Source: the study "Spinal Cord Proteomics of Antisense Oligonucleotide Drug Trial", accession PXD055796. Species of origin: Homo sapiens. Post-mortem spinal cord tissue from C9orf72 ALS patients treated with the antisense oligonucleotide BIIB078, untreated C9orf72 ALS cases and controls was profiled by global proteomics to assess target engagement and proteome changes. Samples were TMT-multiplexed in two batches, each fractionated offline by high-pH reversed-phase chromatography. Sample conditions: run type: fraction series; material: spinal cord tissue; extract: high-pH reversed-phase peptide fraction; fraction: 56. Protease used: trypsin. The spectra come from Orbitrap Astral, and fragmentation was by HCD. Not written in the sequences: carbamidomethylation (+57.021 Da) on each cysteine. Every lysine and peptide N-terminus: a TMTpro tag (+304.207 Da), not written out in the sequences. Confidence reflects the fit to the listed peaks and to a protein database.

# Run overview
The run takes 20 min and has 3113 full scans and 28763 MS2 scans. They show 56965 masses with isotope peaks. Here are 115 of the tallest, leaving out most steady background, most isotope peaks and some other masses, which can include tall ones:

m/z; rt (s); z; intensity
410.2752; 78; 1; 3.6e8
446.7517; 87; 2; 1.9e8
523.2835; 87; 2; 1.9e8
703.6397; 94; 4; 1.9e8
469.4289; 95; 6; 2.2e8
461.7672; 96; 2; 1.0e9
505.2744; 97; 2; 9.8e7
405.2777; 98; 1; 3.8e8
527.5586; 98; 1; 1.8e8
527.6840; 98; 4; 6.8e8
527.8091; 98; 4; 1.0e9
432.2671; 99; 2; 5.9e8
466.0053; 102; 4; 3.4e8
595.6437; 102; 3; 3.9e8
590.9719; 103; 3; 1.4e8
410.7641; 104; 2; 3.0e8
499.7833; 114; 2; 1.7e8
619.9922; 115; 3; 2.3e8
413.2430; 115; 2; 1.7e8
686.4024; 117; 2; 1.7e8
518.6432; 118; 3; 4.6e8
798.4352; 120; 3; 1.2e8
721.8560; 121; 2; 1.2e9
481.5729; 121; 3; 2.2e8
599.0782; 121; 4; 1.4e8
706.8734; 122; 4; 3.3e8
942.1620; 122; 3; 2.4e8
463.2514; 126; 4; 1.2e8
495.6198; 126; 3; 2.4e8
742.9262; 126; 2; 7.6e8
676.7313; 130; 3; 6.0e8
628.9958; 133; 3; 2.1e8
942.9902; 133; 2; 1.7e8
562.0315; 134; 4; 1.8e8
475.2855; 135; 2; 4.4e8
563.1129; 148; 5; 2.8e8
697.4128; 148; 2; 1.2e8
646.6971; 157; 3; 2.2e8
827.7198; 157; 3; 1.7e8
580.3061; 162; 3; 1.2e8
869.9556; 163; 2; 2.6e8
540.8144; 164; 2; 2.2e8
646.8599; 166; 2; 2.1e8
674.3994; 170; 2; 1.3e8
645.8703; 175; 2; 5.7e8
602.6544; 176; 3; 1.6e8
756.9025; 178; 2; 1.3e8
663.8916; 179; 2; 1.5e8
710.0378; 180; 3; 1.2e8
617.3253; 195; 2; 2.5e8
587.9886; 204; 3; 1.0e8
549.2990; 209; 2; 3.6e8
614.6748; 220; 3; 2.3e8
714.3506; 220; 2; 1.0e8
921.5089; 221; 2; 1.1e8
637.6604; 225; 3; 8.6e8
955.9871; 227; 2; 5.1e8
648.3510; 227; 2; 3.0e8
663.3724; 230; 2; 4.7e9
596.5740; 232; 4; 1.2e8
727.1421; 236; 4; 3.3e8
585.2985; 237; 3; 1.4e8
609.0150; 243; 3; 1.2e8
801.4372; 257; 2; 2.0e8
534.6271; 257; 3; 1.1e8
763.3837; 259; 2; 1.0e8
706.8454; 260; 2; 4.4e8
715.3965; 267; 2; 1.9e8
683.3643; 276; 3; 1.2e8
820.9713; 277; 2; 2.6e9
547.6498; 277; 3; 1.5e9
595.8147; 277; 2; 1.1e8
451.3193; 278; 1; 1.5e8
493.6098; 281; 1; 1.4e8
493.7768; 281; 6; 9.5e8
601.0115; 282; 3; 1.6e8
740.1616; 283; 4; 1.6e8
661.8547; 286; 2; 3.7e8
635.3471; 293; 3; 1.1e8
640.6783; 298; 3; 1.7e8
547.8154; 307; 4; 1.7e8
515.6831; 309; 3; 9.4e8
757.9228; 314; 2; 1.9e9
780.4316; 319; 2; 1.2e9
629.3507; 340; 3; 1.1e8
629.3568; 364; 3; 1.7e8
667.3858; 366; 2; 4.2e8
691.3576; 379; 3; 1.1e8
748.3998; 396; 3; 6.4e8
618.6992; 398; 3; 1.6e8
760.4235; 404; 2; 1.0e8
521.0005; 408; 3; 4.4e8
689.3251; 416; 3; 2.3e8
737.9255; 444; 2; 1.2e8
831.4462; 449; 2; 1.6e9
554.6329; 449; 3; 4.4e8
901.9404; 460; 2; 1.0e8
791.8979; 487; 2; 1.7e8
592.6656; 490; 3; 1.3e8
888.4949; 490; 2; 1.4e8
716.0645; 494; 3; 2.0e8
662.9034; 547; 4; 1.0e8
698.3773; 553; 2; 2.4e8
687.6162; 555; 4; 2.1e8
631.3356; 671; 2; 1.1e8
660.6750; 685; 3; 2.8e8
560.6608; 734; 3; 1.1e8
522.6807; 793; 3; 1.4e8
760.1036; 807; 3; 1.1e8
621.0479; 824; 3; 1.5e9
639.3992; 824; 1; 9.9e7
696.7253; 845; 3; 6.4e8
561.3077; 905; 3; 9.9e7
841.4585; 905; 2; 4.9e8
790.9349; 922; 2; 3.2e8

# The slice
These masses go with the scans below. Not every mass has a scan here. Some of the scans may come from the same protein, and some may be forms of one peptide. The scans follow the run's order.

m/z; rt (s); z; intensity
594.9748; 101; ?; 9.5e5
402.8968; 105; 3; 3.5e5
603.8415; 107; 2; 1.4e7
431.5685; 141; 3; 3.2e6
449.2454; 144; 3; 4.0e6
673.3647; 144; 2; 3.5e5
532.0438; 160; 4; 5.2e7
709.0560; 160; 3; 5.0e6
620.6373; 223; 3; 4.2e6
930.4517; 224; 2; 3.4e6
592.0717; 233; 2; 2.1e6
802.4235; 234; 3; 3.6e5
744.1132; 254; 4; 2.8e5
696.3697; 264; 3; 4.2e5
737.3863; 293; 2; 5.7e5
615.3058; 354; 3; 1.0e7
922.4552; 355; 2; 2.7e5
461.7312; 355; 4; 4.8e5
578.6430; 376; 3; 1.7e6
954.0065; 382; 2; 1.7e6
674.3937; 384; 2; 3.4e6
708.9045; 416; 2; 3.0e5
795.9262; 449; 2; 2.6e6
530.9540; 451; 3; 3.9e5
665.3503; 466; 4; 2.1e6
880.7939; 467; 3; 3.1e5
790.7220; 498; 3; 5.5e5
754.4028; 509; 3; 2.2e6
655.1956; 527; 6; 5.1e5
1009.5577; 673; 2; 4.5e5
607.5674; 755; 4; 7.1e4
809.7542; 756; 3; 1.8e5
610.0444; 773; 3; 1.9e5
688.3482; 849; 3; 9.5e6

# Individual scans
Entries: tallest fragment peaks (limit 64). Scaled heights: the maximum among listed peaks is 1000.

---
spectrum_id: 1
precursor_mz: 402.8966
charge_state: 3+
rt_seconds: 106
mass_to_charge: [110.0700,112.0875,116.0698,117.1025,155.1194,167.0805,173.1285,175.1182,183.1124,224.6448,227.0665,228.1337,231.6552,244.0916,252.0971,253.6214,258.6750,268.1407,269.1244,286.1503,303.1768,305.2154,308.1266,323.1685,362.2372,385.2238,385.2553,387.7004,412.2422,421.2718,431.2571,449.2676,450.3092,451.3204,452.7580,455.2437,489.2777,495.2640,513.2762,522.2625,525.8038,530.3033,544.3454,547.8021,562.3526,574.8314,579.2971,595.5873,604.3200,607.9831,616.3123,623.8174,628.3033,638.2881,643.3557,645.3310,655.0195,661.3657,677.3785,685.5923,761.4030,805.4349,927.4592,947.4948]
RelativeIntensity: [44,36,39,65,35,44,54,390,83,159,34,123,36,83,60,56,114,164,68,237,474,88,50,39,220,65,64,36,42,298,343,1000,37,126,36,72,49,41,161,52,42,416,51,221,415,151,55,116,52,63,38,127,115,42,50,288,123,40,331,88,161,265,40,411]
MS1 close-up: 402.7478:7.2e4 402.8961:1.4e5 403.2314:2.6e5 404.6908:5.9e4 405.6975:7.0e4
Peak labels: {"y1 +R": 175.1182, "y2 +Q": 303.1768, "y4 +QV": 530.3033, "y5 +N(deam)": 645.3310, "y5++": 323.1685, "b1 +G": 362.2372, "b2 +S": 449.2676, "b3 +L": 562.3526, "b4 +N(deam)": 677.3785, "b5 +Q": 805.4349, "y2-NH3": 286.1503, "y4-NH3": 513.2762, "y5-NH3": 628.3033, "b2-H2O": 431.2571, "b3-H2O": 544.3454, "a2": 421.2718, "int(QV)": 228.1337, "int(N(deam)Q)": 244.0916, "immonium R-NH3": 112.0875, "whole tag": 305.2154}
Top candidate: GSLN(deam)QVQR
P(correct): 0.99
Close rivals: -
Protein: Myelin P2 protein (PMP2, P02689)

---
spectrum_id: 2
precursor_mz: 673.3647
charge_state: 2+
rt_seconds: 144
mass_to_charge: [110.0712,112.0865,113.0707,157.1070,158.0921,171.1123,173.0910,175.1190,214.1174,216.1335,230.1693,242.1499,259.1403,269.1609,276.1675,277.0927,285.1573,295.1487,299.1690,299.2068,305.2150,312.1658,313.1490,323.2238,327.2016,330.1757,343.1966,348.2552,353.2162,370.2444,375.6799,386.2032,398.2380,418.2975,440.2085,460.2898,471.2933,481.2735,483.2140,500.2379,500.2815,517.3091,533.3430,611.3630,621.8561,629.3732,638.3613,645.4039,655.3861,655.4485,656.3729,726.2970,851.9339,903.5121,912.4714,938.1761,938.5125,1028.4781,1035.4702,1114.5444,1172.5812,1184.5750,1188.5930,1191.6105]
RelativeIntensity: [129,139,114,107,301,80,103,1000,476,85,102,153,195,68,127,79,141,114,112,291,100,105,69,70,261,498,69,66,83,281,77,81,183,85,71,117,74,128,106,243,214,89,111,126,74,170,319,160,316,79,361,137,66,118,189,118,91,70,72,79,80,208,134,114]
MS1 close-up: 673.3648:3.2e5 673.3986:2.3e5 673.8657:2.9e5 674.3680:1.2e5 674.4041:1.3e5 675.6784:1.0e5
Peak labels: {"y1 +R": 175.1190, "y4 +GMH": 500.2379, "y8": 912.4714, "b6": 903.5121, "y1-H2O": 157.1070, "y1-NH3": 158.0921, "y2-NH3": 295.1487, "y4-NH3": 483.2140, "immonium H": 110.0712, "immonium R-NH3": 112.0865, "whole tag": 305.2150}
Top candidate: ELAVEGMHR
P(correct): 0.98
Close rivals: -
Protein: Leucine--tRNA ligase, cytoplasmic (LARS1, Q9P2J5)

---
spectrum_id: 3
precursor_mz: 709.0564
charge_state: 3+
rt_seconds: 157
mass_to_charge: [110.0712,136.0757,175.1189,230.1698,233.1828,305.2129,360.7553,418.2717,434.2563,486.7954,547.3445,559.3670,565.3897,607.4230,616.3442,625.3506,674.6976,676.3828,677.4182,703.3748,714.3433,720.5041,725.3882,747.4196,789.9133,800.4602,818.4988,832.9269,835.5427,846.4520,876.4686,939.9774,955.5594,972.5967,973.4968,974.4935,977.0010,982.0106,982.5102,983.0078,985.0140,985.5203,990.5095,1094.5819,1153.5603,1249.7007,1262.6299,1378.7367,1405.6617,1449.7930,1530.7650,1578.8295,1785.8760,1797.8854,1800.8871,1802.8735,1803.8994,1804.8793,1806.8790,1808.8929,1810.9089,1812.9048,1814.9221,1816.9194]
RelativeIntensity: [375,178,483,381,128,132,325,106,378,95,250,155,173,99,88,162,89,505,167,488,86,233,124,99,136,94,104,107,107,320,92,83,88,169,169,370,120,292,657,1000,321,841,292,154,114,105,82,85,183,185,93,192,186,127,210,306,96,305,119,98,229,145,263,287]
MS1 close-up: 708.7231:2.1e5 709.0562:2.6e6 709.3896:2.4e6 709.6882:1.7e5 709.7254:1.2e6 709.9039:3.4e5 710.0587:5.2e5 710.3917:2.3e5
Peak labels: {"y1 +R": 175.1189, "y2 +K": 607.4230, "y3 +I": 720.5041, "y3++": 360.7553, "y4 +D": 835.5427, "y4++": 418.2717, "y5 +H": 972.5967, "y5++": 486.7954, "y7 +NY": 1249.7007, "y7++": 625.3506, "y8 +E": 1378.7367, "y9 +A": 1449.7930, "y9++": 725.3882, "y10 +E": 1578.8295, "y10++": 789.9133, "y11++ +L": 846.4520, "b1 +E": 434.2563, "b2 +L": 547.3445, "b3 +E": 676.3828, "b4 +A": 747.4196, "b5 +E": 876.4686, "b6 +N": 990.5095, "b7 +Y": 1153.5603, "b9 +HD": 1405.6617, "y4-NH3": 818.4988, "y5-NH3": 955.5594, "y7-H2O++": 616.3442, "b6-NH3": 973.4968, "parent-NH3+++": 703.3748, "immonium H": 110.0712, "immonium Y": 136.0757, "whole tag": 305.2129}
Top candidate: ELEAENYHDIKR
P(correct): 0.99
Close rivals: -
Protein: Spectrin beta chain, non-erythrocytic 1 (SPTBN1, Q01082)

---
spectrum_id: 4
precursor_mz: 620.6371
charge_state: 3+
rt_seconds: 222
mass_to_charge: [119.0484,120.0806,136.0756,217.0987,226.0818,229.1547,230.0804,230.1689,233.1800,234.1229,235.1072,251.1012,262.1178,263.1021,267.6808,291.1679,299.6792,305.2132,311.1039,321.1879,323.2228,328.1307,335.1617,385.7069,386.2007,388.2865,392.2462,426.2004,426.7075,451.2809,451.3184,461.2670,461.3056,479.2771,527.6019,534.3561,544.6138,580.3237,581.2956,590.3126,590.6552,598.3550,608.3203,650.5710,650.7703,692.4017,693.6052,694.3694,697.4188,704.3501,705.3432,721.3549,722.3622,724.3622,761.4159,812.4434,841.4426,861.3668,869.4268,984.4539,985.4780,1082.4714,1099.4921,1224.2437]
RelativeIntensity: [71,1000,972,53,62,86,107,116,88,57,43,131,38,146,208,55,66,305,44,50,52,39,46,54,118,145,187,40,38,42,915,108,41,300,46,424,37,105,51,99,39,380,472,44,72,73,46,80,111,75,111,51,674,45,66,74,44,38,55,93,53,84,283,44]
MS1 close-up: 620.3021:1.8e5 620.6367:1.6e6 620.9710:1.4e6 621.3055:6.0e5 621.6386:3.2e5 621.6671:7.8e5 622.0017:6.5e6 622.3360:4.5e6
Peak labels: {"y1 +K": 451.3184, "y2 +M(ox)": 598.3550, "y2++": 299.6792, "y3 +Y": 761.4159, "b1 +S": 392.2462, "b2 +S": 479.2771, "b3 +E": 608.3203, "b4 +N": 722.3622, "b5 +F": 869.4268, "b6 +D": 984.4539, "b7 +D": 1099.4921, "y2-CH4SO": 534.3561, "y2-CH4SO++": 267.6808, "y2-NH3++": 291.1679, "y3-CH4SO": 697.4188, "y4-CH4SO": 812.4434, "b2-H2O": 461.2670, "b3-H2O": 590.3126, "b4-H2O": 704.3501, "b4-NH3": 705.3432, "b7-NH3": 1082.4714, "a2": 451.2809, "a3": 580.3237, "a4": 694.3694, "int(NF-CO)": 234.1229, "int(FD-CO)": 235.1072, "int(NF)": 262.1178, "int(FD)": 263.1021, "int(YM(ox))": 311.1039, "immonium F": 120.0806, "immonium Y": 136.0756, "whole tag": 305.2132}
Top candidate: SSENFDDYM(ox)K
P(correct): 0.99
Close rivals: -
Protein: Myelin P2 protein (PMP2, P02689) (or a close relative)

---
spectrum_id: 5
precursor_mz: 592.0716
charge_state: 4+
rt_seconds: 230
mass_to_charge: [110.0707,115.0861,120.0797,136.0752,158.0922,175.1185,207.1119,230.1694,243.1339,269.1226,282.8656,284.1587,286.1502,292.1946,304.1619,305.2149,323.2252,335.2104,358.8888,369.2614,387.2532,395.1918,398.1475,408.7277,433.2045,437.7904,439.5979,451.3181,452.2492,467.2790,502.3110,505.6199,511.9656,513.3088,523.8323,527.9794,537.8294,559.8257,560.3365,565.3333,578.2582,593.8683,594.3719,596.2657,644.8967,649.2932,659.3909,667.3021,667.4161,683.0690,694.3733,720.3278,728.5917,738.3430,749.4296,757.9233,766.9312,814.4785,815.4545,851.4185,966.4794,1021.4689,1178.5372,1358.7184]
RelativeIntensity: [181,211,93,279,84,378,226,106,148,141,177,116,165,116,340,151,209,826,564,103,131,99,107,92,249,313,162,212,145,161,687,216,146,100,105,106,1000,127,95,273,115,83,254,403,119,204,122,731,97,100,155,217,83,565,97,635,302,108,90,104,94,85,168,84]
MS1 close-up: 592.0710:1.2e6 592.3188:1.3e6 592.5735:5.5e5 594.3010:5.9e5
Peak labels: {"y1 +R": 175.1185, "y2 +E": 304.1619, "y3 +E": 433.2045, "y4 +Y": 596.2657, "y5 +A": 667.3021, "y6 +A": 738.3430, "y7 +I": 851.4185, "y10 +ET(-h2o)D": 1178.5372, "b1++ +K": 369.2614, "b2++ +H": 437.7904, "b2+++": 292.1946, "b3++ +E": 502.3110, "b3+++": 335.2104, "b4++ +A": 537.8294, "b4+++": 358.8888, "b5++ +I": 594.3719, "b6+++ +E": 439.5979, "b7+++ +T(-h2o)": 467.2790, "b8++ +D": 757.9233, "b8+++": 505.6199, "y1-NH3": 158.0922, "y2-H2O": 286.1502, "y4-H2O": 578.2582, "y5-H2O": 649.2932, "y6-H2O": 720.3278, "int(IE)": 243.1339, "immonium H": 110.0707, "immonium Y": 136.0752, "whole tag": 305.2149}
Top candidate: KHEAIET(-h2o)DIAAYEER
P(correct): 0.45
Close rivals: KHEAIETD(-h2o)IAAYEER, 0.25; KHEAIE(-h2o)TDIAAYEER, 0.20
Protein: Spectrin beta chain, non-erythrocytic 1 (SPTBN1, Q01082)

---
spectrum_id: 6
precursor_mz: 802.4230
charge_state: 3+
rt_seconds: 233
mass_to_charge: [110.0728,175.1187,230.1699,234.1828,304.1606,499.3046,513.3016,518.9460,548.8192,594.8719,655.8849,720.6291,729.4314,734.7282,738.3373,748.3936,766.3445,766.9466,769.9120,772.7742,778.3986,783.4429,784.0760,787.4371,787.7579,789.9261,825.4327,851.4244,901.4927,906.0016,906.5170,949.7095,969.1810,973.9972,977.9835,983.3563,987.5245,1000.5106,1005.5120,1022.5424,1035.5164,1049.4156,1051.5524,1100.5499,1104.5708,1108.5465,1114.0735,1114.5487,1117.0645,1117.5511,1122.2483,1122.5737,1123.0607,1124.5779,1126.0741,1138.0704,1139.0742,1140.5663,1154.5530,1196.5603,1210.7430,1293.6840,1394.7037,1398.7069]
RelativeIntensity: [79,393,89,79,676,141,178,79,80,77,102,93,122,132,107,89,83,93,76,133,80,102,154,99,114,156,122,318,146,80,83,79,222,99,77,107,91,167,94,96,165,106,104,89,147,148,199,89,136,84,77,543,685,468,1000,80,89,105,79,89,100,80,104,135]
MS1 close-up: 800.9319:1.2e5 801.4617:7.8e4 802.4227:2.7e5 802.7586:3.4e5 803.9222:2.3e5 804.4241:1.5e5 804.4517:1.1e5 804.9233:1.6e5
Peak labels: {"y1 +R": 175.1187, "y2 +E": 304.1606, "y6": 738.3373, "y7 +I": 851.4244, "y13++": 766.3445, "b3++ +KHE(na)": 513.3016, "b4++ +A": 548.8192, "b13++": 1051.5524, "immonium H": 110.0728}
Top candidate: KHEAIETDIAAYEER plus a sodium ion in place of a proton (+21.982 Da), site not determined
P(correct): 0.90
Close rivals: -
Protein: Spectrin beta chain, non-erythrocytic 1 (SPTBN1, Q01082)

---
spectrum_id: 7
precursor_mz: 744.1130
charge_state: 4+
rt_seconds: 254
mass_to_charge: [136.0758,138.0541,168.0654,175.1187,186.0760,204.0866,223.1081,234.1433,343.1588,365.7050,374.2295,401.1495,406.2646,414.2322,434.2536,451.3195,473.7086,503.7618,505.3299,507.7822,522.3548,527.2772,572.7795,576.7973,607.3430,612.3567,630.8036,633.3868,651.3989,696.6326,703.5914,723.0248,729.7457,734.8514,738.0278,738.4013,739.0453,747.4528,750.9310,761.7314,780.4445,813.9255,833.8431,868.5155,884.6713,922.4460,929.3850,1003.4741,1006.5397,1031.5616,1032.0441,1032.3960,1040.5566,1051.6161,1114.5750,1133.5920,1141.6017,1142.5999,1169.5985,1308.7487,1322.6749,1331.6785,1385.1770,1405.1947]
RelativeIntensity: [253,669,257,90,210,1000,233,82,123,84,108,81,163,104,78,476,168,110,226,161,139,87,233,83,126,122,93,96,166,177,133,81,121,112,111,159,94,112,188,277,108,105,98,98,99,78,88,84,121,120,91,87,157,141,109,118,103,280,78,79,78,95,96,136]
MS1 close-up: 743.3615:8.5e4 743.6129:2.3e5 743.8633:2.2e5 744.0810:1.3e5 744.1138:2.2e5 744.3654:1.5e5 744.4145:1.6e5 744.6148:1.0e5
Peak labels: {"y1 +K": 451.3195, "y2 +A": 522.3548, "y3 +E": 651.3989, "y4 +E": 780.4445, "b1 +T": 406.2646, "b2 +V": 505.3299, "b4 +LE": 747.4528, "y3-H2O": 633.3868, "y7-NH3": 1114.5750, "b7-H2O": 1031.5616, "HexNAc fragment oxonium": 138.0541, "HexNAc-2H2O oxonium": 168.0654, "HexNAc-H2O oxonium": 186.0760, "HexNAc oxonium": 204.0866, "Y1++": 1141.6017, "Y4++": 1405.1947, "immonium Y": 136.0758}
Top candidate: TVLEN(HexNAc2Hex3)STSYEEAK picked at isotope +2
P(correct): 0.90
Close rivals: -
Protein: Acid ceramidase (ASAH1, Q13510)

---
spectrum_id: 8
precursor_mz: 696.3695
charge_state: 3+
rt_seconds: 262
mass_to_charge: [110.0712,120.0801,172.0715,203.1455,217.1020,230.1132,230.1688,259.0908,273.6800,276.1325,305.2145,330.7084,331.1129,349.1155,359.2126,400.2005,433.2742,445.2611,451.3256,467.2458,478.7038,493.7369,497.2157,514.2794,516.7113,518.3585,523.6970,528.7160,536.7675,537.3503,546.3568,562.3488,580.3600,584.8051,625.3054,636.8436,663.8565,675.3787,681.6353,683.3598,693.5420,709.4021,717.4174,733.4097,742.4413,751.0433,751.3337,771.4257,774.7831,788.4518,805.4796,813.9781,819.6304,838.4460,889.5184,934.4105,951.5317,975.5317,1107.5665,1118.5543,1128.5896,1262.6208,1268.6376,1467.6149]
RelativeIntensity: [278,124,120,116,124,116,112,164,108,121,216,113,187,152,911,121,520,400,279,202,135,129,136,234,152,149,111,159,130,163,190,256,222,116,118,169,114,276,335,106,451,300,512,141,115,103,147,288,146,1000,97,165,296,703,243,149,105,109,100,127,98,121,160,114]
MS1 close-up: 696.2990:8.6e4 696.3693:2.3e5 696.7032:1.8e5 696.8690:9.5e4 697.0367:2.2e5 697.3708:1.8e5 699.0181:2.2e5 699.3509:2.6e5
Peak labels: {"y1 +K": 451.3256, "y2 +E": 580.3600, "y3 +E": 709.4021, "y4 +E": 838.4460, "y5 +I": 951.5317, "b1 +Q": 433.2742, "b2 +I": 546.3568, "b4 +NG": 717.4174, "b5 +A": 788.4518, "b6 +T": 889.5184, "y2-H2O": 562.3488, "b5-NH3": 771.4257, "b8-H2O": 1118.5543, "a2": 518.3585, "int(GAT)": 230.1132, "int(TCS)": 349.1155, "whole tag": 305.2145}
Top candidate: QINGATCSIEEEK
P(correct): 0.99
Close rivals: -
Protein: FERM domain-containing protein 5 (FRMD5, Q7Z6J6)

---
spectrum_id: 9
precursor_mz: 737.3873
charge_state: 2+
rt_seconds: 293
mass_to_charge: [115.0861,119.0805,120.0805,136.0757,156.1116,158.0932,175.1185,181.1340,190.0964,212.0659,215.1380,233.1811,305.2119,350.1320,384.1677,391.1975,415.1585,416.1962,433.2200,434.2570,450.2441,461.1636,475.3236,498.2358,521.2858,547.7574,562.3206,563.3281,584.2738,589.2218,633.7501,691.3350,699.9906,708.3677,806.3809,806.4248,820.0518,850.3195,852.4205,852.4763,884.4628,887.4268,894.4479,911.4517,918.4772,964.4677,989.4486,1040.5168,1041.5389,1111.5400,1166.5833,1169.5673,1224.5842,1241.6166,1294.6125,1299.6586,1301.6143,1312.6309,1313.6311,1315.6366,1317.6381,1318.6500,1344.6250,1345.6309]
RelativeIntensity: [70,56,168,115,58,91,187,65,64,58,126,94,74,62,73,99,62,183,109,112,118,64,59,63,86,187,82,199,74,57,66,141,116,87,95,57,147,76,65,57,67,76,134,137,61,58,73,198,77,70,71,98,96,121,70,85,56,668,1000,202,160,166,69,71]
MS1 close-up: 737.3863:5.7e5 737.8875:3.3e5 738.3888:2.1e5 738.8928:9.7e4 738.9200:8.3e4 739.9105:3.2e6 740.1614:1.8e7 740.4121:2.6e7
Peak labels: {"y1 +R": 175.1185, "y3 +QF": 450.2441, "y4 +L": 563.3281, "y8": 1040.5168, "b1 +E": 434.2570, "b2 +Q": 562.3206, "b5 +GYE": 911.4517, "b8 +LQF": 1299.6586, "y1-NH3": 158.0932, "y3-NH3": 433.2200, "y7-H2O": 894.4479, "int(GYE)": 350.1320, "immonium F": 120.0805, "immonium Y": 136.0757, "whole tag": 305.2119}
Top candidate: EQGYELQFR
P(correct): 0.98
Close rivals: -
Protein: Glycogen debranching enzyme (AGL, P35573)

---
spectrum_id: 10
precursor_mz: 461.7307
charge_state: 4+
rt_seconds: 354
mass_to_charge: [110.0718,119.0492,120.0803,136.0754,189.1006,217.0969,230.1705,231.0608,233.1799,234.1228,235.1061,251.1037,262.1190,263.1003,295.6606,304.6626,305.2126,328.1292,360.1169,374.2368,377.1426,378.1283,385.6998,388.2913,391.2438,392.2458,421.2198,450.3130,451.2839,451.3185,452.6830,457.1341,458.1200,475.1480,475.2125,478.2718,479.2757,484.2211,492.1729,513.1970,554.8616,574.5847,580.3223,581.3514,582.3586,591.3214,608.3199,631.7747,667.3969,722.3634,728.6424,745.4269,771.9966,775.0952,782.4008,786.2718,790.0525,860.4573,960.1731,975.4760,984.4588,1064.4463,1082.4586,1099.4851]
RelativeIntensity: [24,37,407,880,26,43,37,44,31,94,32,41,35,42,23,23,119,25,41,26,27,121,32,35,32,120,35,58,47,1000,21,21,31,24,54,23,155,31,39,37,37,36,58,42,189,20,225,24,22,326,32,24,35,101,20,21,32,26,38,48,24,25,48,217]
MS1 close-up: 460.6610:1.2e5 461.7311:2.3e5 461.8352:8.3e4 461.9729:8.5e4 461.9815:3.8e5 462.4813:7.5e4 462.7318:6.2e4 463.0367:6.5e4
Against scan 4, this peptide measures about 16.00 Da lighter. The peaks in common include that scan's b1, b2, b3, b4, b6, b7 and y1. Shifted by that mass: that scan's y2 to 582.3586, y3 to 745.4269.
Peak labels: {"y1 +K": 451.3185, "y2 +M": 582.3586, "y3 +Y": 745.4269, "y4 +D": 860.4573, "y5 +D": 975.4760, "b1 +S": 392.2458, "b2 +S": 479.2757, "b3 +E": 608.3199, "b4 +N": 722.3634, "b6 +FD": 984.4588, "b7 +D": 1099.4851, "b7-NH3": 1082.4586, "a2": 451.2839, "a3": 580.3223, "int(DD)": 231.0608, "int(NF-CO)": 234.1228, "int(FD-CO)": 235.1061, "int(NF)": 262.1190, "int(FD)": 263.1003, "int(NFD)": 377.1426, "int(FDD)": 378.1283, "int(NFDD)": 492.1729, "immonium F": 120.0803, "immonium Y": 136.0754, "whole tag": 305.2126}
Top candidate: SSENFDDYMK
P(correct): 0.99
Close rivals: -
Protein: Myelin P2 protein (PMP2, P02689) (or a close relative)

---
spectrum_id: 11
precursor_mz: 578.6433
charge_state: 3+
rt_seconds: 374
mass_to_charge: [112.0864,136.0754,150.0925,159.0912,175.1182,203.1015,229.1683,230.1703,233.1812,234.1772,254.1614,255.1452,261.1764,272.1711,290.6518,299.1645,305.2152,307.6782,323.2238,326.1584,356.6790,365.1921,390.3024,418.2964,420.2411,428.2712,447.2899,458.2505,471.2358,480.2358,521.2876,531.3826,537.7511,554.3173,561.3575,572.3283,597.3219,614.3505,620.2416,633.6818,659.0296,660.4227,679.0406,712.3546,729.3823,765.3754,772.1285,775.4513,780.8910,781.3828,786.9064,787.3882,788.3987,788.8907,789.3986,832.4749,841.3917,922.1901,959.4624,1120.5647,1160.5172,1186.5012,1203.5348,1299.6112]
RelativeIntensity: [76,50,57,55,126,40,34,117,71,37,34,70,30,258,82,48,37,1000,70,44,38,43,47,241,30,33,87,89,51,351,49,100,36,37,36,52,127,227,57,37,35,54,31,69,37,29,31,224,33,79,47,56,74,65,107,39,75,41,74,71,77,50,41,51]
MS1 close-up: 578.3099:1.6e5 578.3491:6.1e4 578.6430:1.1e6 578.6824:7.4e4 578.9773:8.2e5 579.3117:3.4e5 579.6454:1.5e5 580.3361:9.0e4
Peak labels: {"y1 +R": 175.1182, "y2 +P": 272.1711, "y3 +R": 428.2712, "y4 +W": 614.3505, "y4++": 307.6782, "y5 +D": 729.3823, "y5++": 365.1921, "y7 +TE": 959.4624, "y7++": 480.2358, "y8++ +D": 537.7511, "y9 +E": 1203.5348, "b1 +L": 418.2964, "b2 +I": 531.3826, "b3 +E": 660.4227, "b4 +D": 775.4513, "b7 +TED": 1120.5647, "y2-H2O": 254.1614, "y2-NH3": 255.1452, "y4-NH3": 597.3219, "y4-NH3++": 299.1645, "y5-NH3": 712.3546, "y5-NH3++": 356.6790, "y6-NH3": 841.3917, "y7-H2O++": 471.2358, "y9-NH3": 1186.5012, "a1": 390.3024, "immonium R-NH3": 112.0864, "immonium W": 159.0912, "whole tag": 305.2152}
Top candidate: LIEDTEDWRPR
P(correct): 0.99
Close rivals: -
Protein: PDZ and LIM domain protein 5 (PDLIM5, Q96HC4)

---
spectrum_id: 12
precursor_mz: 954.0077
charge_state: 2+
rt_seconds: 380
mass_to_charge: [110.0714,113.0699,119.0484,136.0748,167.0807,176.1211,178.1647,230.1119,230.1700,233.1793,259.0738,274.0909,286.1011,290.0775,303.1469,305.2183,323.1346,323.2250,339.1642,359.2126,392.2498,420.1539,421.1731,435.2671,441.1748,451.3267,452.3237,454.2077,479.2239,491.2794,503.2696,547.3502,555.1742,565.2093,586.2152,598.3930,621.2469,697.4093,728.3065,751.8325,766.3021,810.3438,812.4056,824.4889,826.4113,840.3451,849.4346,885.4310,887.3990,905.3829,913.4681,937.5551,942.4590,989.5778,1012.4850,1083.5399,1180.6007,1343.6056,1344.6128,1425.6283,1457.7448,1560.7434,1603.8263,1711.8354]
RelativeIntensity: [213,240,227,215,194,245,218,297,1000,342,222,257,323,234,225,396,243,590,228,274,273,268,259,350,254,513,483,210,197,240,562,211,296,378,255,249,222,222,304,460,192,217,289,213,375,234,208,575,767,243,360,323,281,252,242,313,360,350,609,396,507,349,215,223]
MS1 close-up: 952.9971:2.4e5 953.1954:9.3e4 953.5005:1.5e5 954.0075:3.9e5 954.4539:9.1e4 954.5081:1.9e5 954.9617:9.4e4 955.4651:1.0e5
Peak labels: {"y1 +K": 451.3267, "y4 +MEL": 824.4889, "b1 +S": 392.2498, "b4 +YQE": 812.4056, "b6 +EA": 1012.4850, "b7 +A": 1083.5399, "b9 +ME": 1343.6056, "immonium Y": 136.0748}
Top candidate: SYQEEAAMELK
P(correct): 0.65
Close rivals: -
Protein: Myelin-oligodendrocyte glycoprotein (MOG, Q16653), if the peptide is right

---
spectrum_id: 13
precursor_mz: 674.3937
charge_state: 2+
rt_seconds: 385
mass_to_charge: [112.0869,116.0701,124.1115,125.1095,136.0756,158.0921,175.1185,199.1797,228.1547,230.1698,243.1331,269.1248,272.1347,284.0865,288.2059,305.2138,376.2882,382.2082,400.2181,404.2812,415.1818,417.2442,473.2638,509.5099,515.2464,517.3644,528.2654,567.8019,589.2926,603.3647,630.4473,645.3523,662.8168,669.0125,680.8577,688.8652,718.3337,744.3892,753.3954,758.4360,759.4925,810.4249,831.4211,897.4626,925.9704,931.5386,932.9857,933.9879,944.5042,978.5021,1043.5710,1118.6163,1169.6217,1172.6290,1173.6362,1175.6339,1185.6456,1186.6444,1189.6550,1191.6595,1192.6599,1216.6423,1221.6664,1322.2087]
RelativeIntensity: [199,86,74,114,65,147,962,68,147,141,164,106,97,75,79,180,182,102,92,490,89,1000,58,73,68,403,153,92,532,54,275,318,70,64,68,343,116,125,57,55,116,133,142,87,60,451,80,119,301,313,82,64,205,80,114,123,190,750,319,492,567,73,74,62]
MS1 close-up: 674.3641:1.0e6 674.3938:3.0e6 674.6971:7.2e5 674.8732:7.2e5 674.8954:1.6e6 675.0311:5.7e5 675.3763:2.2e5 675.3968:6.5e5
Peak labels: {"y1 +R": 175.1185, "y3 +LE": 417.2442, "y5 +GD": 589.2926, "y6 +E": 718.3337, "y7 +I": 831.4211, "y8 +I": 944.5042, "b1 +V": 404.2812, "b2 +I": 517.3644, "b3 +I": 630.4473, "b4 +E": 759.4925, "b6 +GD": 931.5386, "y1-NH3": 158.0921, "y3-NH3": 400.2181, "y4-NH3": 515.2464, "a1": 376.2882, "int(IE)": 243.1331, "int(IEGD)": 415.1818, "immonium R-NH3": 112.0869, "whole tag": 305.2138}
Top candidate: VIIEGDLER
P(correct): 0.99
Close rivals: -
Protein: Tropomyosin alpha-3 chain (TPM3, P06753)

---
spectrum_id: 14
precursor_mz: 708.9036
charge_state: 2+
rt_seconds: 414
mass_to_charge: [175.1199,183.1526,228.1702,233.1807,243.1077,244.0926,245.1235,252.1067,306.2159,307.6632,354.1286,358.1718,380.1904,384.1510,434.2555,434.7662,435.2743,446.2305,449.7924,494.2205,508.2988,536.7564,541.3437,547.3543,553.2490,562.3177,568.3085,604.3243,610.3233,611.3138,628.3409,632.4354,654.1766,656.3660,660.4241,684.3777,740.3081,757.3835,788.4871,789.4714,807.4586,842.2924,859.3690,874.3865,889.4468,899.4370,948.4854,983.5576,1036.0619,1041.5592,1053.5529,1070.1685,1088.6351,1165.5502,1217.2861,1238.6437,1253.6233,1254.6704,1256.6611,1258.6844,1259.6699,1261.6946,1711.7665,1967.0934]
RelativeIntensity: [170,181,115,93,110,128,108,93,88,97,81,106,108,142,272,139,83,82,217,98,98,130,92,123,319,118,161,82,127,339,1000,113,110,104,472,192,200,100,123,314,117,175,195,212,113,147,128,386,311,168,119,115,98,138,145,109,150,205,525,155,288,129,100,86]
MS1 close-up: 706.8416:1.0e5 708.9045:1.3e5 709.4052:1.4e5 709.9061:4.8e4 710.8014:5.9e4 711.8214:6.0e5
Peak labels: {"y1 +R": 175.1199, "y5": 628.3409, "y6 +E": 757.3835, "y8 +LL": 983.5576, "b1 +E": 434.2555, "b3 +LL": 660.4241, "b4 +E": 789.4714, "y5-H2O": 610.3233, "y5-NH3": 611.3138, "a3": 632.4354}
Top candidate: ELLEPLNER
P(correct): 0.95
Close rivals: -
Protein: Spectrin beta chain, non-erythrocytic 1 (SPTBN1, Q01082)

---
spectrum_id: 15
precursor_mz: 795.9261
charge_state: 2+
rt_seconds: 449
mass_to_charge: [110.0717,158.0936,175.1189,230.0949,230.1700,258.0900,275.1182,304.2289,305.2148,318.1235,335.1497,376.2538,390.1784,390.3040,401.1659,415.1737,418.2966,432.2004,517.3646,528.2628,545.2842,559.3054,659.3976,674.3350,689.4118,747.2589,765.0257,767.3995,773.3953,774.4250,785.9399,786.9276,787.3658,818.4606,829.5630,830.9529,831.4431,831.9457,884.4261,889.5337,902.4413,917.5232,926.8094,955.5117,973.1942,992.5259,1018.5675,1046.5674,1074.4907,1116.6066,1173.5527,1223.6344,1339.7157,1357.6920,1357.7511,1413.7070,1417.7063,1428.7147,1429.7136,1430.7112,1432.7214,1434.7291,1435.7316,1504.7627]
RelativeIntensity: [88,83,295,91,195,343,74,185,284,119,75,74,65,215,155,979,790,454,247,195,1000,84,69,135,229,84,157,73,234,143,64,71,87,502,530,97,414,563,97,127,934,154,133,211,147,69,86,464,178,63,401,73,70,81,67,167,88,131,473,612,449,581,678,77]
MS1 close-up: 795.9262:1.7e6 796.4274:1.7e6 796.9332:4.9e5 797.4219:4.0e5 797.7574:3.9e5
Peak labels: {"y1 +R": 175.1189, "y2 +C": 335.1497, "y3 +P": 432.2004, "y4 +L": 545.2842, "y5 +E": 674.3350, "y6 +V": 773.3953, "y7 +E": 902.4413, "y9 +GD": 1074.4907, "y10 +V": 1173.5527, "b1 +L": 418.2966, "b2 +V": 517.3646, "b4 +GD": 689.4118, "b5 +E": 818.4606, "b6 +V": 917.5232, "b7 +E": 1046.5674, "y1-NH3": 158.0936, "y2-NH3": 318.1235, "y3-NH3": 415.1737, "y4-NH3": 528.2628, "y7-H2O": 884.4261, "a1": 390.3040, "a6": 889.5337, "a7": 1018.5675, "parent-H2O++": 786.9276, "int(PC-CO)": 230.0949, "int(PC)": 258.0900, "int(VGDE)": 401.1659, "whole tag": 305.2148}
Top candidate: LVGDEVELPCR
P(correct): 0.99
Close rivals: -
Protein: Myelin-oligodendrocyte glycoprotein (MOG, Q16653)

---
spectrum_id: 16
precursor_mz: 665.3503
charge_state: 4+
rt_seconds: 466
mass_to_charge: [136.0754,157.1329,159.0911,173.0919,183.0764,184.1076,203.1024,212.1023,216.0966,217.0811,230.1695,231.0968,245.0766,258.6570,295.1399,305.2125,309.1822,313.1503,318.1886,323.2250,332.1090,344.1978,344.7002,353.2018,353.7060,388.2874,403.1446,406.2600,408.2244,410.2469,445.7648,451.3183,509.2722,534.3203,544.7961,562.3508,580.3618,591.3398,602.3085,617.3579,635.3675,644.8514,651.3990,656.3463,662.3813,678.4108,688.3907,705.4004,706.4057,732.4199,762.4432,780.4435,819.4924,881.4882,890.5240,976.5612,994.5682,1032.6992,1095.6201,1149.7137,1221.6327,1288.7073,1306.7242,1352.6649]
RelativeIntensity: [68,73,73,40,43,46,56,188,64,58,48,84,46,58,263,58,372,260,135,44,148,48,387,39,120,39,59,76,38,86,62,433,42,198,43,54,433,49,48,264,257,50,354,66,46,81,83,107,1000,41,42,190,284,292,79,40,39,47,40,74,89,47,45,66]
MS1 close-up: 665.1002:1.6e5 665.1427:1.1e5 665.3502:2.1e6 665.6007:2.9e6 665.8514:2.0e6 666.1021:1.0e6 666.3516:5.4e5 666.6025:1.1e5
Peak labels: {"y1 +K": 451.3183, "y2 +E": 580.3618, "y3 +A": 651.3990, "y4 +E": 780.4435, "y5 +T": 881.4882, "y6 +L": 994.5682, "y7 +T": 1095.6201, "y9 +PN": 1306.7242, "b1 +T": 406.2600, "b2 +Q": 534.3203, "b3 +T": 635.3675, "b4 +A": 706.4057, "b5 +I": 819.4924, "b6 +A": 890.5240, "b9 +SED": 1221.6327, "b10 +M": 1352.6649, "y2-H2O": 562.3508, "y6-H2O": 976.5612, "y9-H2O": 1288.7073, "y9-H2O++": 644.8514, "b3-H2O": 617.3579, "b4-H2O": 688.3907, "a4": 678.4108, "int(TA)": 173.0919, "int(PN-CO)": 184.1076, "int(TE-CO)": 203.1024, "int(PN)": 212.1023, "int(NT)": 216.0966, "int(SE)": 217.0811, "int(TE)": 231.0968, "int(ED)": 245.0766, "int(PNT-H2O)": 295.1399, "int(PNT)": 313.1503, "int(SED)": 332.1090, "int(ASED)": 403.1446, "whole tag": 305.2125}
Top candidate: TQTAIASEDMPNTLTEAEK
P(correct): 0.99
Close rivals: -
Protein: Spectrin beta chain, non-erythrocytic 1 (SPTBN1, Q01082)

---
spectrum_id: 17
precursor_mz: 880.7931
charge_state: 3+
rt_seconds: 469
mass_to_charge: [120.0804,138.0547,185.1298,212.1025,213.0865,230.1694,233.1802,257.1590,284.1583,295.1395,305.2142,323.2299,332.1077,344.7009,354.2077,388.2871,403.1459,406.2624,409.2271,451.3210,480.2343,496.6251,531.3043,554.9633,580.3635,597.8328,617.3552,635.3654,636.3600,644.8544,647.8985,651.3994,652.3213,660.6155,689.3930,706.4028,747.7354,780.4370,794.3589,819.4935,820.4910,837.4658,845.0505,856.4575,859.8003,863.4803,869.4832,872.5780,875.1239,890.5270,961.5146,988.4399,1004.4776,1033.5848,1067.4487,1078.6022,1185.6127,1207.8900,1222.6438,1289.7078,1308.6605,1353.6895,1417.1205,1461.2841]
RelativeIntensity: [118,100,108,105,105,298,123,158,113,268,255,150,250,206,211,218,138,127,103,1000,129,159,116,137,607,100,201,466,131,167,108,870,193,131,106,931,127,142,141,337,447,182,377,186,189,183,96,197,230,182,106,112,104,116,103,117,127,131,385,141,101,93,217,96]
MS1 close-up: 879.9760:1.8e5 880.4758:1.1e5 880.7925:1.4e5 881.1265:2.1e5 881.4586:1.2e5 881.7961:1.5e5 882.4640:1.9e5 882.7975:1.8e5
Against scan 16, this peptide measures about 18.01 Da lighter. The peaks in common include that scan's b3, b4, b5, b6, y1, y2, y3 and y4. Shifted by that mass: that scan's y5 to 863.4803.
Peak labels: {"y1 +K": 451.3210, "y2 +E": 580.3635, "y3 +A": 651.3994, "y4 +E": 780.4370, "y5 +T(-h2o)": 863.4803, "y9++": 644.8544, "b1 +T": 406.2624, "b3 +QT": 635.3654, "b4 +A": 706.4028, "b5 +I": 819.4935, "b6 +A": 890.5270, "b3-H2O": 617.3552, "parent-NH3+++": 875.1239, "int(SED)": 332.1077, "int(ASED)": 403.1459, "whole tag": 305.2142}
Top candidate: TQTAIASEDMPNTLT(-h2o)EAEK
P(correct): 0.80
Close rivals: -
Protein: Spectrin beta chain, non-erythrocytic 1 (SPTBN1, Q01082), if the peptide is right

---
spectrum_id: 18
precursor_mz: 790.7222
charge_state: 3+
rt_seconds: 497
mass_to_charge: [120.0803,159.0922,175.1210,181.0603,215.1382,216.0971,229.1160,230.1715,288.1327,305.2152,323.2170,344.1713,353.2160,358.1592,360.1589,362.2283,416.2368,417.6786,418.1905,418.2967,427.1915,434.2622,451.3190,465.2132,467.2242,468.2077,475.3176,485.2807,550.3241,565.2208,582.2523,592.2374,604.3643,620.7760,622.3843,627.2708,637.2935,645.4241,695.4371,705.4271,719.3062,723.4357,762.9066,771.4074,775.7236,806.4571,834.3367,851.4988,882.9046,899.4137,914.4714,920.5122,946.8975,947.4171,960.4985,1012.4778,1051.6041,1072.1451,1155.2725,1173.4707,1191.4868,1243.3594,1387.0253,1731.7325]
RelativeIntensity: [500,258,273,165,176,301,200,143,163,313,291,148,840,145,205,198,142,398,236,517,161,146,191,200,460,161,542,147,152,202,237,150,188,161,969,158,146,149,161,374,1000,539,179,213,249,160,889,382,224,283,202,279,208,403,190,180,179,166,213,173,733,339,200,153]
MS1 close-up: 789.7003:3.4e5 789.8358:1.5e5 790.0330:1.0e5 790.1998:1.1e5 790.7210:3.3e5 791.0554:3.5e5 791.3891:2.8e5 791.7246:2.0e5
Peak labels: {"y1 +R": 175.1210, "y3 +YE": 467.2242, "y4 +D": 582.2523, "y5 +H": 719.3062, "y5++": 360.1589, "y6 +D": 834.3367, "y6++": 417.6786, "y7 +I": 947.4171, "y9 +DE": 1191.4868, "b1 +L": 418.2967, "b2 +G": 475.3176, "b3 +F": 622.3843, "b4 +T": 723.4357, "b5 +Q": 851.4988, "y4-NH3": 565.2208, "y7-H2O++": 465.2132, "y9-H2O": 1173.4707, "y14-NH3": 1731.7325, "b4-H2O": 705.4271, "b6-H2O": 920.5122, "a4": 695.4371, "int(QS)": 216.0971, "int(ID)": 229.1160, "int(IDE)": 358.1592, "immonium F": 120.0803, "whole tag": 305.2152}
Top candidate: LGFTQSQIDEIDHDYER
P(correct): 0.99
Close rivals: -
Protein: Receptor-interacting serine/threonine-protein kinase 1 (RIPK1, Q13546)

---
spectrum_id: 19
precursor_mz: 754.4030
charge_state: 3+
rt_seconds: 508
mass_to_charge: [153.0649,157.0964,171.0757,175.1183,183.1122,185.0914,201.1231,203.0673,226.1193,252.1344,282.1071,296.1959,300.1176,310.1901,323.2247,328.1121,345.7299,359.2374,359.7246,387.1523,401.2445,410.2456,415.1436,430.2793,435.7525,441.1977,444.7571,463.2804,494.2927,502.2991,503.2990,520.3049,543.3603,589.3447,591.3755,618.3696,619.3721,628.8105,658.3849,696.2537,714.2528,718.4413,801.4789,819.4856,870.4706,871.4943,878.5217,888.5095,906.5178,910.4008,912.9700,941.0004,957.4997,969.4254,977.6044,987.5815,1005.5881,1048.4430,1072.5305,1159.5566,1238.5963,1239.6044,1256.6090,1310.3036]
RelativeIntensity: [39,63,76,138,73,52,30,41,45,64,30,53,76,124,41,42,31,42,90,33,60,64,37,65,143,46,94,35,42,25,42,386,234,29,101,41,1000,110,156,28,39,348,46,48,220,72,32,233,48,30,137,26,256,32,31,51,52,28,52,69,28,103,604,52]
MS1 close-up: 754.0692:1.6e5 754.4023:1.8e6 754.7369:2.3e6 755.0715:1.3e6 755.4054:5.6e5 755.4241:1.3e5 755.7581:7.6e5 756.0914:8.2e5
Peak labels: {"y1 +R": 175.1183, "y3 +AL": 359.2374, "y4 +A": 430.2793, "y5 +I": 543.3603, "y6 +D": 658.3849, "y8 +PD": 870.4706, "y9 +S": 957.4997, "y10 +D": 1072.5305, "y11 +S": 1159.5566, "y12 +P": 1256.6090, "y12++": 628.8105, "b2 +GT": 463.2804, "b3 +G": 520.3049, "b4 +V": 619.3721, "b5 +V": 718.4413, "b6 +T": 819.4856, "b7 +S": 906.5178, "b8 +V": 1005.5881, "y12-H2O": 1238.5963, "b3-H2O": 502.2991, "b6-H2O": 801.4789, "b7-H2O": 888.5095, "b8-H2O": 987.5815, "a4": 591.3755, "a7": 878.5217, "int(GV)": 157.0964, "int(VT-H2O)": 183.1122, "int(PS)": 185.0914, "int(VT)": 201.1231, "int(SD)": 203.0673, "int(PSD-H2O)": 282.1071, "int(PSD)": 300.1176, "int(PDD)": 328.1121, "int(PSDS)": 387.1523, "int(DSPD)": 415.1436, "int(PDDI)": 441.1977}
Top candidate: GTGVVTSVPSDSPDDIAALR
P(correct): 0.99
Close rivals: -
Protein: Leucine--tRNA ligase, cytoplasmic (LARS1, Q9P2J5)

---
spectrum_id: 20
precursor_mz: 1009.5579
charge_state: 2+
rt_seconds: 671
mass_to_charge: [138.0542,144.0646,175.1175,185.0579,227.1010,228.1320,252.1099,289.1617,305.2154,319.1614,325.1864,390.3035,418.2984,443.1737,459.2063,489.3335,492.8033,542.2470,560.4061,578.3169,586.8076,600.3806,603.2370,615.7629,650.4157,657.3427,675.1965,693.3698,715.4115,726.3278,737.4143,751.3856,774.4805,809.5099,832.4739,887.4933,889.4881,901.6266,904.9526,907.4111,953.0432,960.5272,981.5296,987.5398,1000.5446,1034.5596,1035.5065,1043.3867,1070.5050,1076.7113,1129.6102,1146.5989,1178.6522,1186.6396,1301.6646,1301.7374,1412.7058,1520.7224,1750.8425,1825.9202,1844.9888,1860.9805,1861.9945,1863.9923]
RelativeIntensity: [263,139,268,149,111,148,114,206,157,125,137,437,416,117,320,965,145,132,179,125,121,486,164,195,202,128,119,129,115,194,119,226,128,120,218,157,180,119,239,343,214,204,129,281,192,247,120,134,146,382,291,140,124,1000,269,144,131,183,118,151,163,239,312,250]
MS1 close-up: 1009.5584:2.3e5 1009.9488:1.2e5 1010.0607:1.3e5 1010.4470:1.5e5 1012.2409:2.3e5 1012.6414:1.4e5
Peak labels: {"y1 +R": 175.1175, "y2 +N": 289.1617, "y5 +VVI": 600.3806, "y6 +D": 715.4115, "y10": 1129.6102, "y11 +G": 1186.6396, "y12 +D": 1301.6646, "b1 +L": 418.2984, "b2 +A": 489.3335, "b5 +VED": 832.4739, "b6 +G": 889.4881, "b7 +A": 960.5272, "y13-H2O": 1412.7058, "a1": 390.3035, "a3": 560.4061, "parent-H2O++": 1000.5446, "int(TEID)": 459.2063, "whole tag": 305.2154}
Top candidate: LAVEDGATEIDVVINR
P(correct): 0.99
Close rivals: -
Protein: Deoxyribose-phosphate aldolase (DERA, Q9Y315)

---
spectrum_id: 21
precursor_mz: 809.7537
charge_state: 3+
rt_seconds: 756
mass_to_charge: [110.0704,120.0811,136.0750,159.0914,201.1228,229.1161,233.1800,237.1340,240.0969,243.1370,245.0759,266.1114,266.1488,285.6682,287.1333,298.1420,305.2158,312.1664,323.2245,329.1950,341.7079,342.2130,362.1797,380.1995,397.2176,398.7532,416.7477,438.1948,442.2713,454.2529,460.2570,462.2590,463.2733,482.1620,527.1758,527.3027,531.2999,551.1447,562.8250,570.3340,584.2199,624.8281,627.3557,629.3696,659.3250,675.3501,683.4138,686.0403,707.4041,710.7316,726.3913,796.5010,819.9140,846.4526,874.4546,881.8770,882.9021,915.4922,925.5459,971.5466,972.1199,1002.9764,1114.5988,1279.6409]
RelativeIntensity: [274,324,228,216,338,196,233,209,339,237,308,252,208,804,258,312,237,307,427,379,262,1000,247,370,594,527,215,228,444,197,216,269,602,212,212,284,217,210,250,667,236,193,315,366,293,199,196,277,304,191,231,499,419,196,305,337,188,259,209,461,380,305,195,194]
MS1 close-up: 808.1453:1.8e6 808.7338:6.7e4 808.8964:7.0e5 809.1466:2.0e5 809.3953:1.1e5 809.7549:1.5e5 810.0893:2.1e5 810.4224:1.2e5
Peak labels: {"y3 +HQL": 397.2176, "y6 +ETV": 726.3913, "b1 +H": 442.2713, "b2 +Q": 570.3340, "b2++": 285.6682, "b3 +I": 683.4138, "b3++": 342.2130, "b4 +L": 796.5010, "b4++": 398.7532, "b5 +E": 925.5459, "b5++": 463.2733, "b6++ +Q": 527.3027, "b7++ +A": 562.8250, "y2-NH3": 243.1370, "y3-NH3": 380.1995, "immonium H": 110.0704, "immonium Y": 136.0750, "whole tag": 305.2158}
Top candidate: HQILEQAVEDYAETVHQL
P(correct): 0.99
Close rivals: -
Protein: Spectrin beta chain, non-erythrocytic 1 (SPTBN1, Q01082)

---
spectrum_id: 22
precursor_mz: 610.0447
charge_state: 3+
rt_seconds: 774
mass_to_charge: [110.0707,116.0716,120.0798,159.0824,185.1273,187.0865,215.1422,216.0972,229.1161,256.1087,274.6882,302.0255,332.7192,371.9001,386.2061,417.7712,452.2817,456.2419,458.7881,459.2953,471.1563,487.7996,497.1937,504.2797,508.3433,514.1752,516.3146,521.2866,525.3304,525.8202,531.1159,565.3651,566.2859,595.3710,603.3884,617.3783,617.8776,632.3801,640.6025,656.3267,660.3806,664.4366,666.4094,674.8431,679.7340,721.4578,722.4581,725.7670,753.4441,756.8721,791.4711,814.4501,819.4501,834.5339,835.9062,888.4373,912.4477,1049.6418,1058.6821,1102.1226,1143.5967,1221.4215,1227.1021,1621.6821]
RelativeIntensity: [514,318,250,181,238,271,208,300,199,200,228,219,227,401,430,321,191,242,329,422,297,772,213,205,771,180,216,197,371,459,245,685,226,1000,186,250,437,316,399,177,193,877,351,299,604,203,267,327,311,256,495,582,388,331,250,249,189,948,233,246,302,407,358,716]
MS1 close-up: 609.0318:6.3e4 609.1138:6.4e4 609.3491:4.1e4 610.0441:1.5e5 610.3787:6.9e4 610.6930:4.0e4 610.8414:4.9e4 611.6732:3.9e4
Peak labels: {"y2 +GK": 508.3433, "y3 +S": 595.3710, "y4 +A": 666.4094, "y11++": 632.3801, "b1 +F": 452.2817, "b2 +L": 565.3651, "b3 +V": 664.4366, "b4 +G": 721.4578, "b5 +L": 834.5339, "b8 +TGG": 1049.6418, "int(TGG)": 216.0972, "immonium F": 120.0798}
Top candidate: FLVGLTGGIASGK
P(correct): 0.99
Close rivals: -
Protein: Dephospho-CoA kinase domain-containing protein (DCAKD, Q8WVC6)

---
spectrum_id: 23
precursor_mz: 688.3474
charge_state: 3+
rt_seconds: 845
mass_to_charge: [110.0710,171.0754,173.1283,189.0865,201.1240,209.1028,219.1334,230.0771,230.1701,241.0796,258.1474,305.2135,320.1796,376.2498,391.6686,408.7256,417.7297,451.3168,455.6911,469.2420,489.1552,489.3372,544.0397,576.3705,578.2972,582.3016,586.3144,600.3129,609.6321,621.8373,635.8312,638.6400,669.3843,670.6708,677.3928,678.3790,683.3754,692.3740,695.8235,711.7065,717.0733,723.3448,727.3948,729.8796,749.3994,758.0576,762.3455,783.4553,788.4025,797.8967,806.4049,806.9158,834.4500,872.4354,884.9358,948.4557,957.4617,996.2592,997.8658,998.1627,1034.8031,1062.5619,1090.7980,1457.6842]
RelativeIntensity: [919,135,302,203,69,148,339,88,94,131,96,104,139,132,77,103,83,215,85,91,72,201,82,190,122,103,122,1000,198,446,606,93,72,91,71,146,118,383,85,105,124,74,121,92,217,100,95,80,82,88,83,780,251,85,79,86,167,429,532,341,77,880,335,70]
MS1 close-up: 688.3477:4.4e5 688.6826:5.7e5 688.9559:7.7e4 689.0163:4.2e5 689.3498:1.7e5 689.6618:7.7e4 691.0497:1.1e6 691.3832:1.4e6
Peak labels: {"y2 +SI": 219.1334, "y3 +T": 320.1796, "b1 +A": 376.2498, "b2 +I": 489.3372, "b3 +S": 576.3705, "b5 +EE": 834.4500, "b7 +LD": 1062.5619, "b8++ +H": 600.3129, "b9++ +A": 635.8312, "b10++ +L": 692.3740, "b11++ +N": 749.3994, "b12++ +D": 806.9158, "b13++ +M": 872.4354, "y2-H2O": 201.1240, "b10-H2O++": 683.3754, "b12-H2O++": 797.8967, "b15-H2O++": 957.4617, "int(TS-H2O)": 171.0754, "int(TS)": 189.0865, "int(HA)": 209.1028, "int(ND)": 230.0771, "immonium H": 110.0710, "whole tag": 305.2135}
Top candidate: AISEELDHALNDMTSI
P(correct): 0.99
Close rivals: -
Protein: Tropomyosin alpha-3 chain (TPM3, P06753) (or a close relative)

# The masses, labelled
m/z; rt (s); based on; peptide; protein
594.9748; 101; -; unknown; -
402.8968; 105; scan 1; GSLN(deam)QVQR; PMP2
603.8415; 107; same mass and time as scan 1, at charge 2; GSLN(deam)QVQR; PMP2
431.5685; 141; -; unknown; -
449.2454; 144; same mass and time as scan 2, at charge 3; ELAVEGMHR; LARS1
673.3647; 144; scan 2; ELAVEGMHR; LARS1
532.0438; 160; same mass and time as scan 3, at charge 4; ELEAENYHDIKR; SPTBN1
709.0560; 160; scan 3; ELEAENYHDIKR; SPTBN1
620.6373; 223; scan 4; SSENFDDYM(ox)K; PMP2 (or a close relative)
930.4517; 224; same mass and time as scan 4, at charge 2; SSENFDDYM(ox)K; PMP2 (or a close relative)
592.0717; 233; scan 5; KHEAIET(-h2o)DIAAYEER (site uncertain); SPTBN1
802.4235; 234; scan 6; KHEAIETDIAAYEER with a sodium ion in place of a proton (+21.982 Da); the site is not settled; SPTBN1
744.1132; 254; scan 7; TVLEN(HexNAc2Hex3)STSYEEAK picked at isotope +2; ASAH1
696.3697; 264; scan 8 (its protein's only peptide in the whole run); QINGATCSIEEEK; FRMD5 (rests on one peptide)
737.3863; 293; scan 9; EQGYELQFR; AGL
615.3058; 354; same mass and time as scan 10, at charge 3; SSENFDDYMK; PMP2 (or a close relative)
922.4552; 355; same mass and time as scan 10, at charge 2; SSENFDDYMK; PMP2 (or a close relative)
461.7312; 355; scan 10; SSENFDDYMK; PMP2 (or a close relative)
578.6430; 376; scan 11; LIEDTEDWRPR; PDLIM5
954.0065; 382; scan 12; SYQEEAAMELK (uncertain); MOG, if the peptide is right
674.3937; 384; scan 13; VIIEGDLER; TPM3
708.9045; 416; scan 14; ELLEPLNER; SPTBN1
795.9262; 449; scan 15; LVGDEVELPCR; MOG
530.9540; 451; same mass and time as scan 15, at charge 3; LVGDEVELPCR; MOG
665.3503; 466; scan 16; TQTAIASEDMPNTLTEAEK; SPTBN1
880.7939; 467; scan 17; TQTAIASEDMPNTLT(-h2o)EAEK (uncertain); SPTBN1, if the peptide is right
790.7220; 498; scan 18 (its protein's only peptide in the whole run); LGFTQSQIDEIDHDYER; RIPK1 (rests on one peptide)
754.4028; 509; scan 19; GTGVVTSVPSDSPDDIAALR; LARS1
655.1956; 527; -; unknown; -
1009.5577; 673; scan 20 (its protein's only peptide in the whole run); LAVEDGATEIDVVINR; DERA (rests on one peptide)
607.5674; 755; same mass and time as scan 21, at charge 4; HQILEQAVEDYAETVHQL; SPTBN1
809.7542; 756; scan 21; HQILEQAVEDYAETVHQL; SPTBN1
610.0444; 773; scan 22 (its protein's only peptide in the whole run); FLVGLTGGIASGK; DCAKD (rests on one peptide)
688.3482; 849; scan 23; AISEELDHALNDMTSI; TPM3 (or a close relative)

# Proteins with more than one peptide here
- Scans 1, 4 and 10: 2 peptides of Myelin P2 protein (PMP2, P02689). These scans cover residues 13-22 and 90-97 of its 132 residues. 1 of the peptides could also come from a close relative.
- Scans 2 and 19: 2 peptides of Leucine--tRNA ligase, cytoplasmic (LARS1, Q9P2J5). These scans cover residues 385-404 and 837-845 of its 1176 residues.
- Scans 3, 5, 6, 14, 16 and 21: 5 peptides of Spectrin beta chain, non-erythrocytic 1 (SPTBN1, Q01082). These scans cover residues 463-477, 487-498, 1081-1099, 1469-1477 and 1634-1651 of its 2364 residues. Scan 17 may belong here too.
- Scans 13 and 23: 2 peptides of Tropomyosin alpha-3 chain (TPM3, P06753). These scans cover residues 171-179 and 270-285 of its 285 residues. 1 of the peptides could also come from a close relative.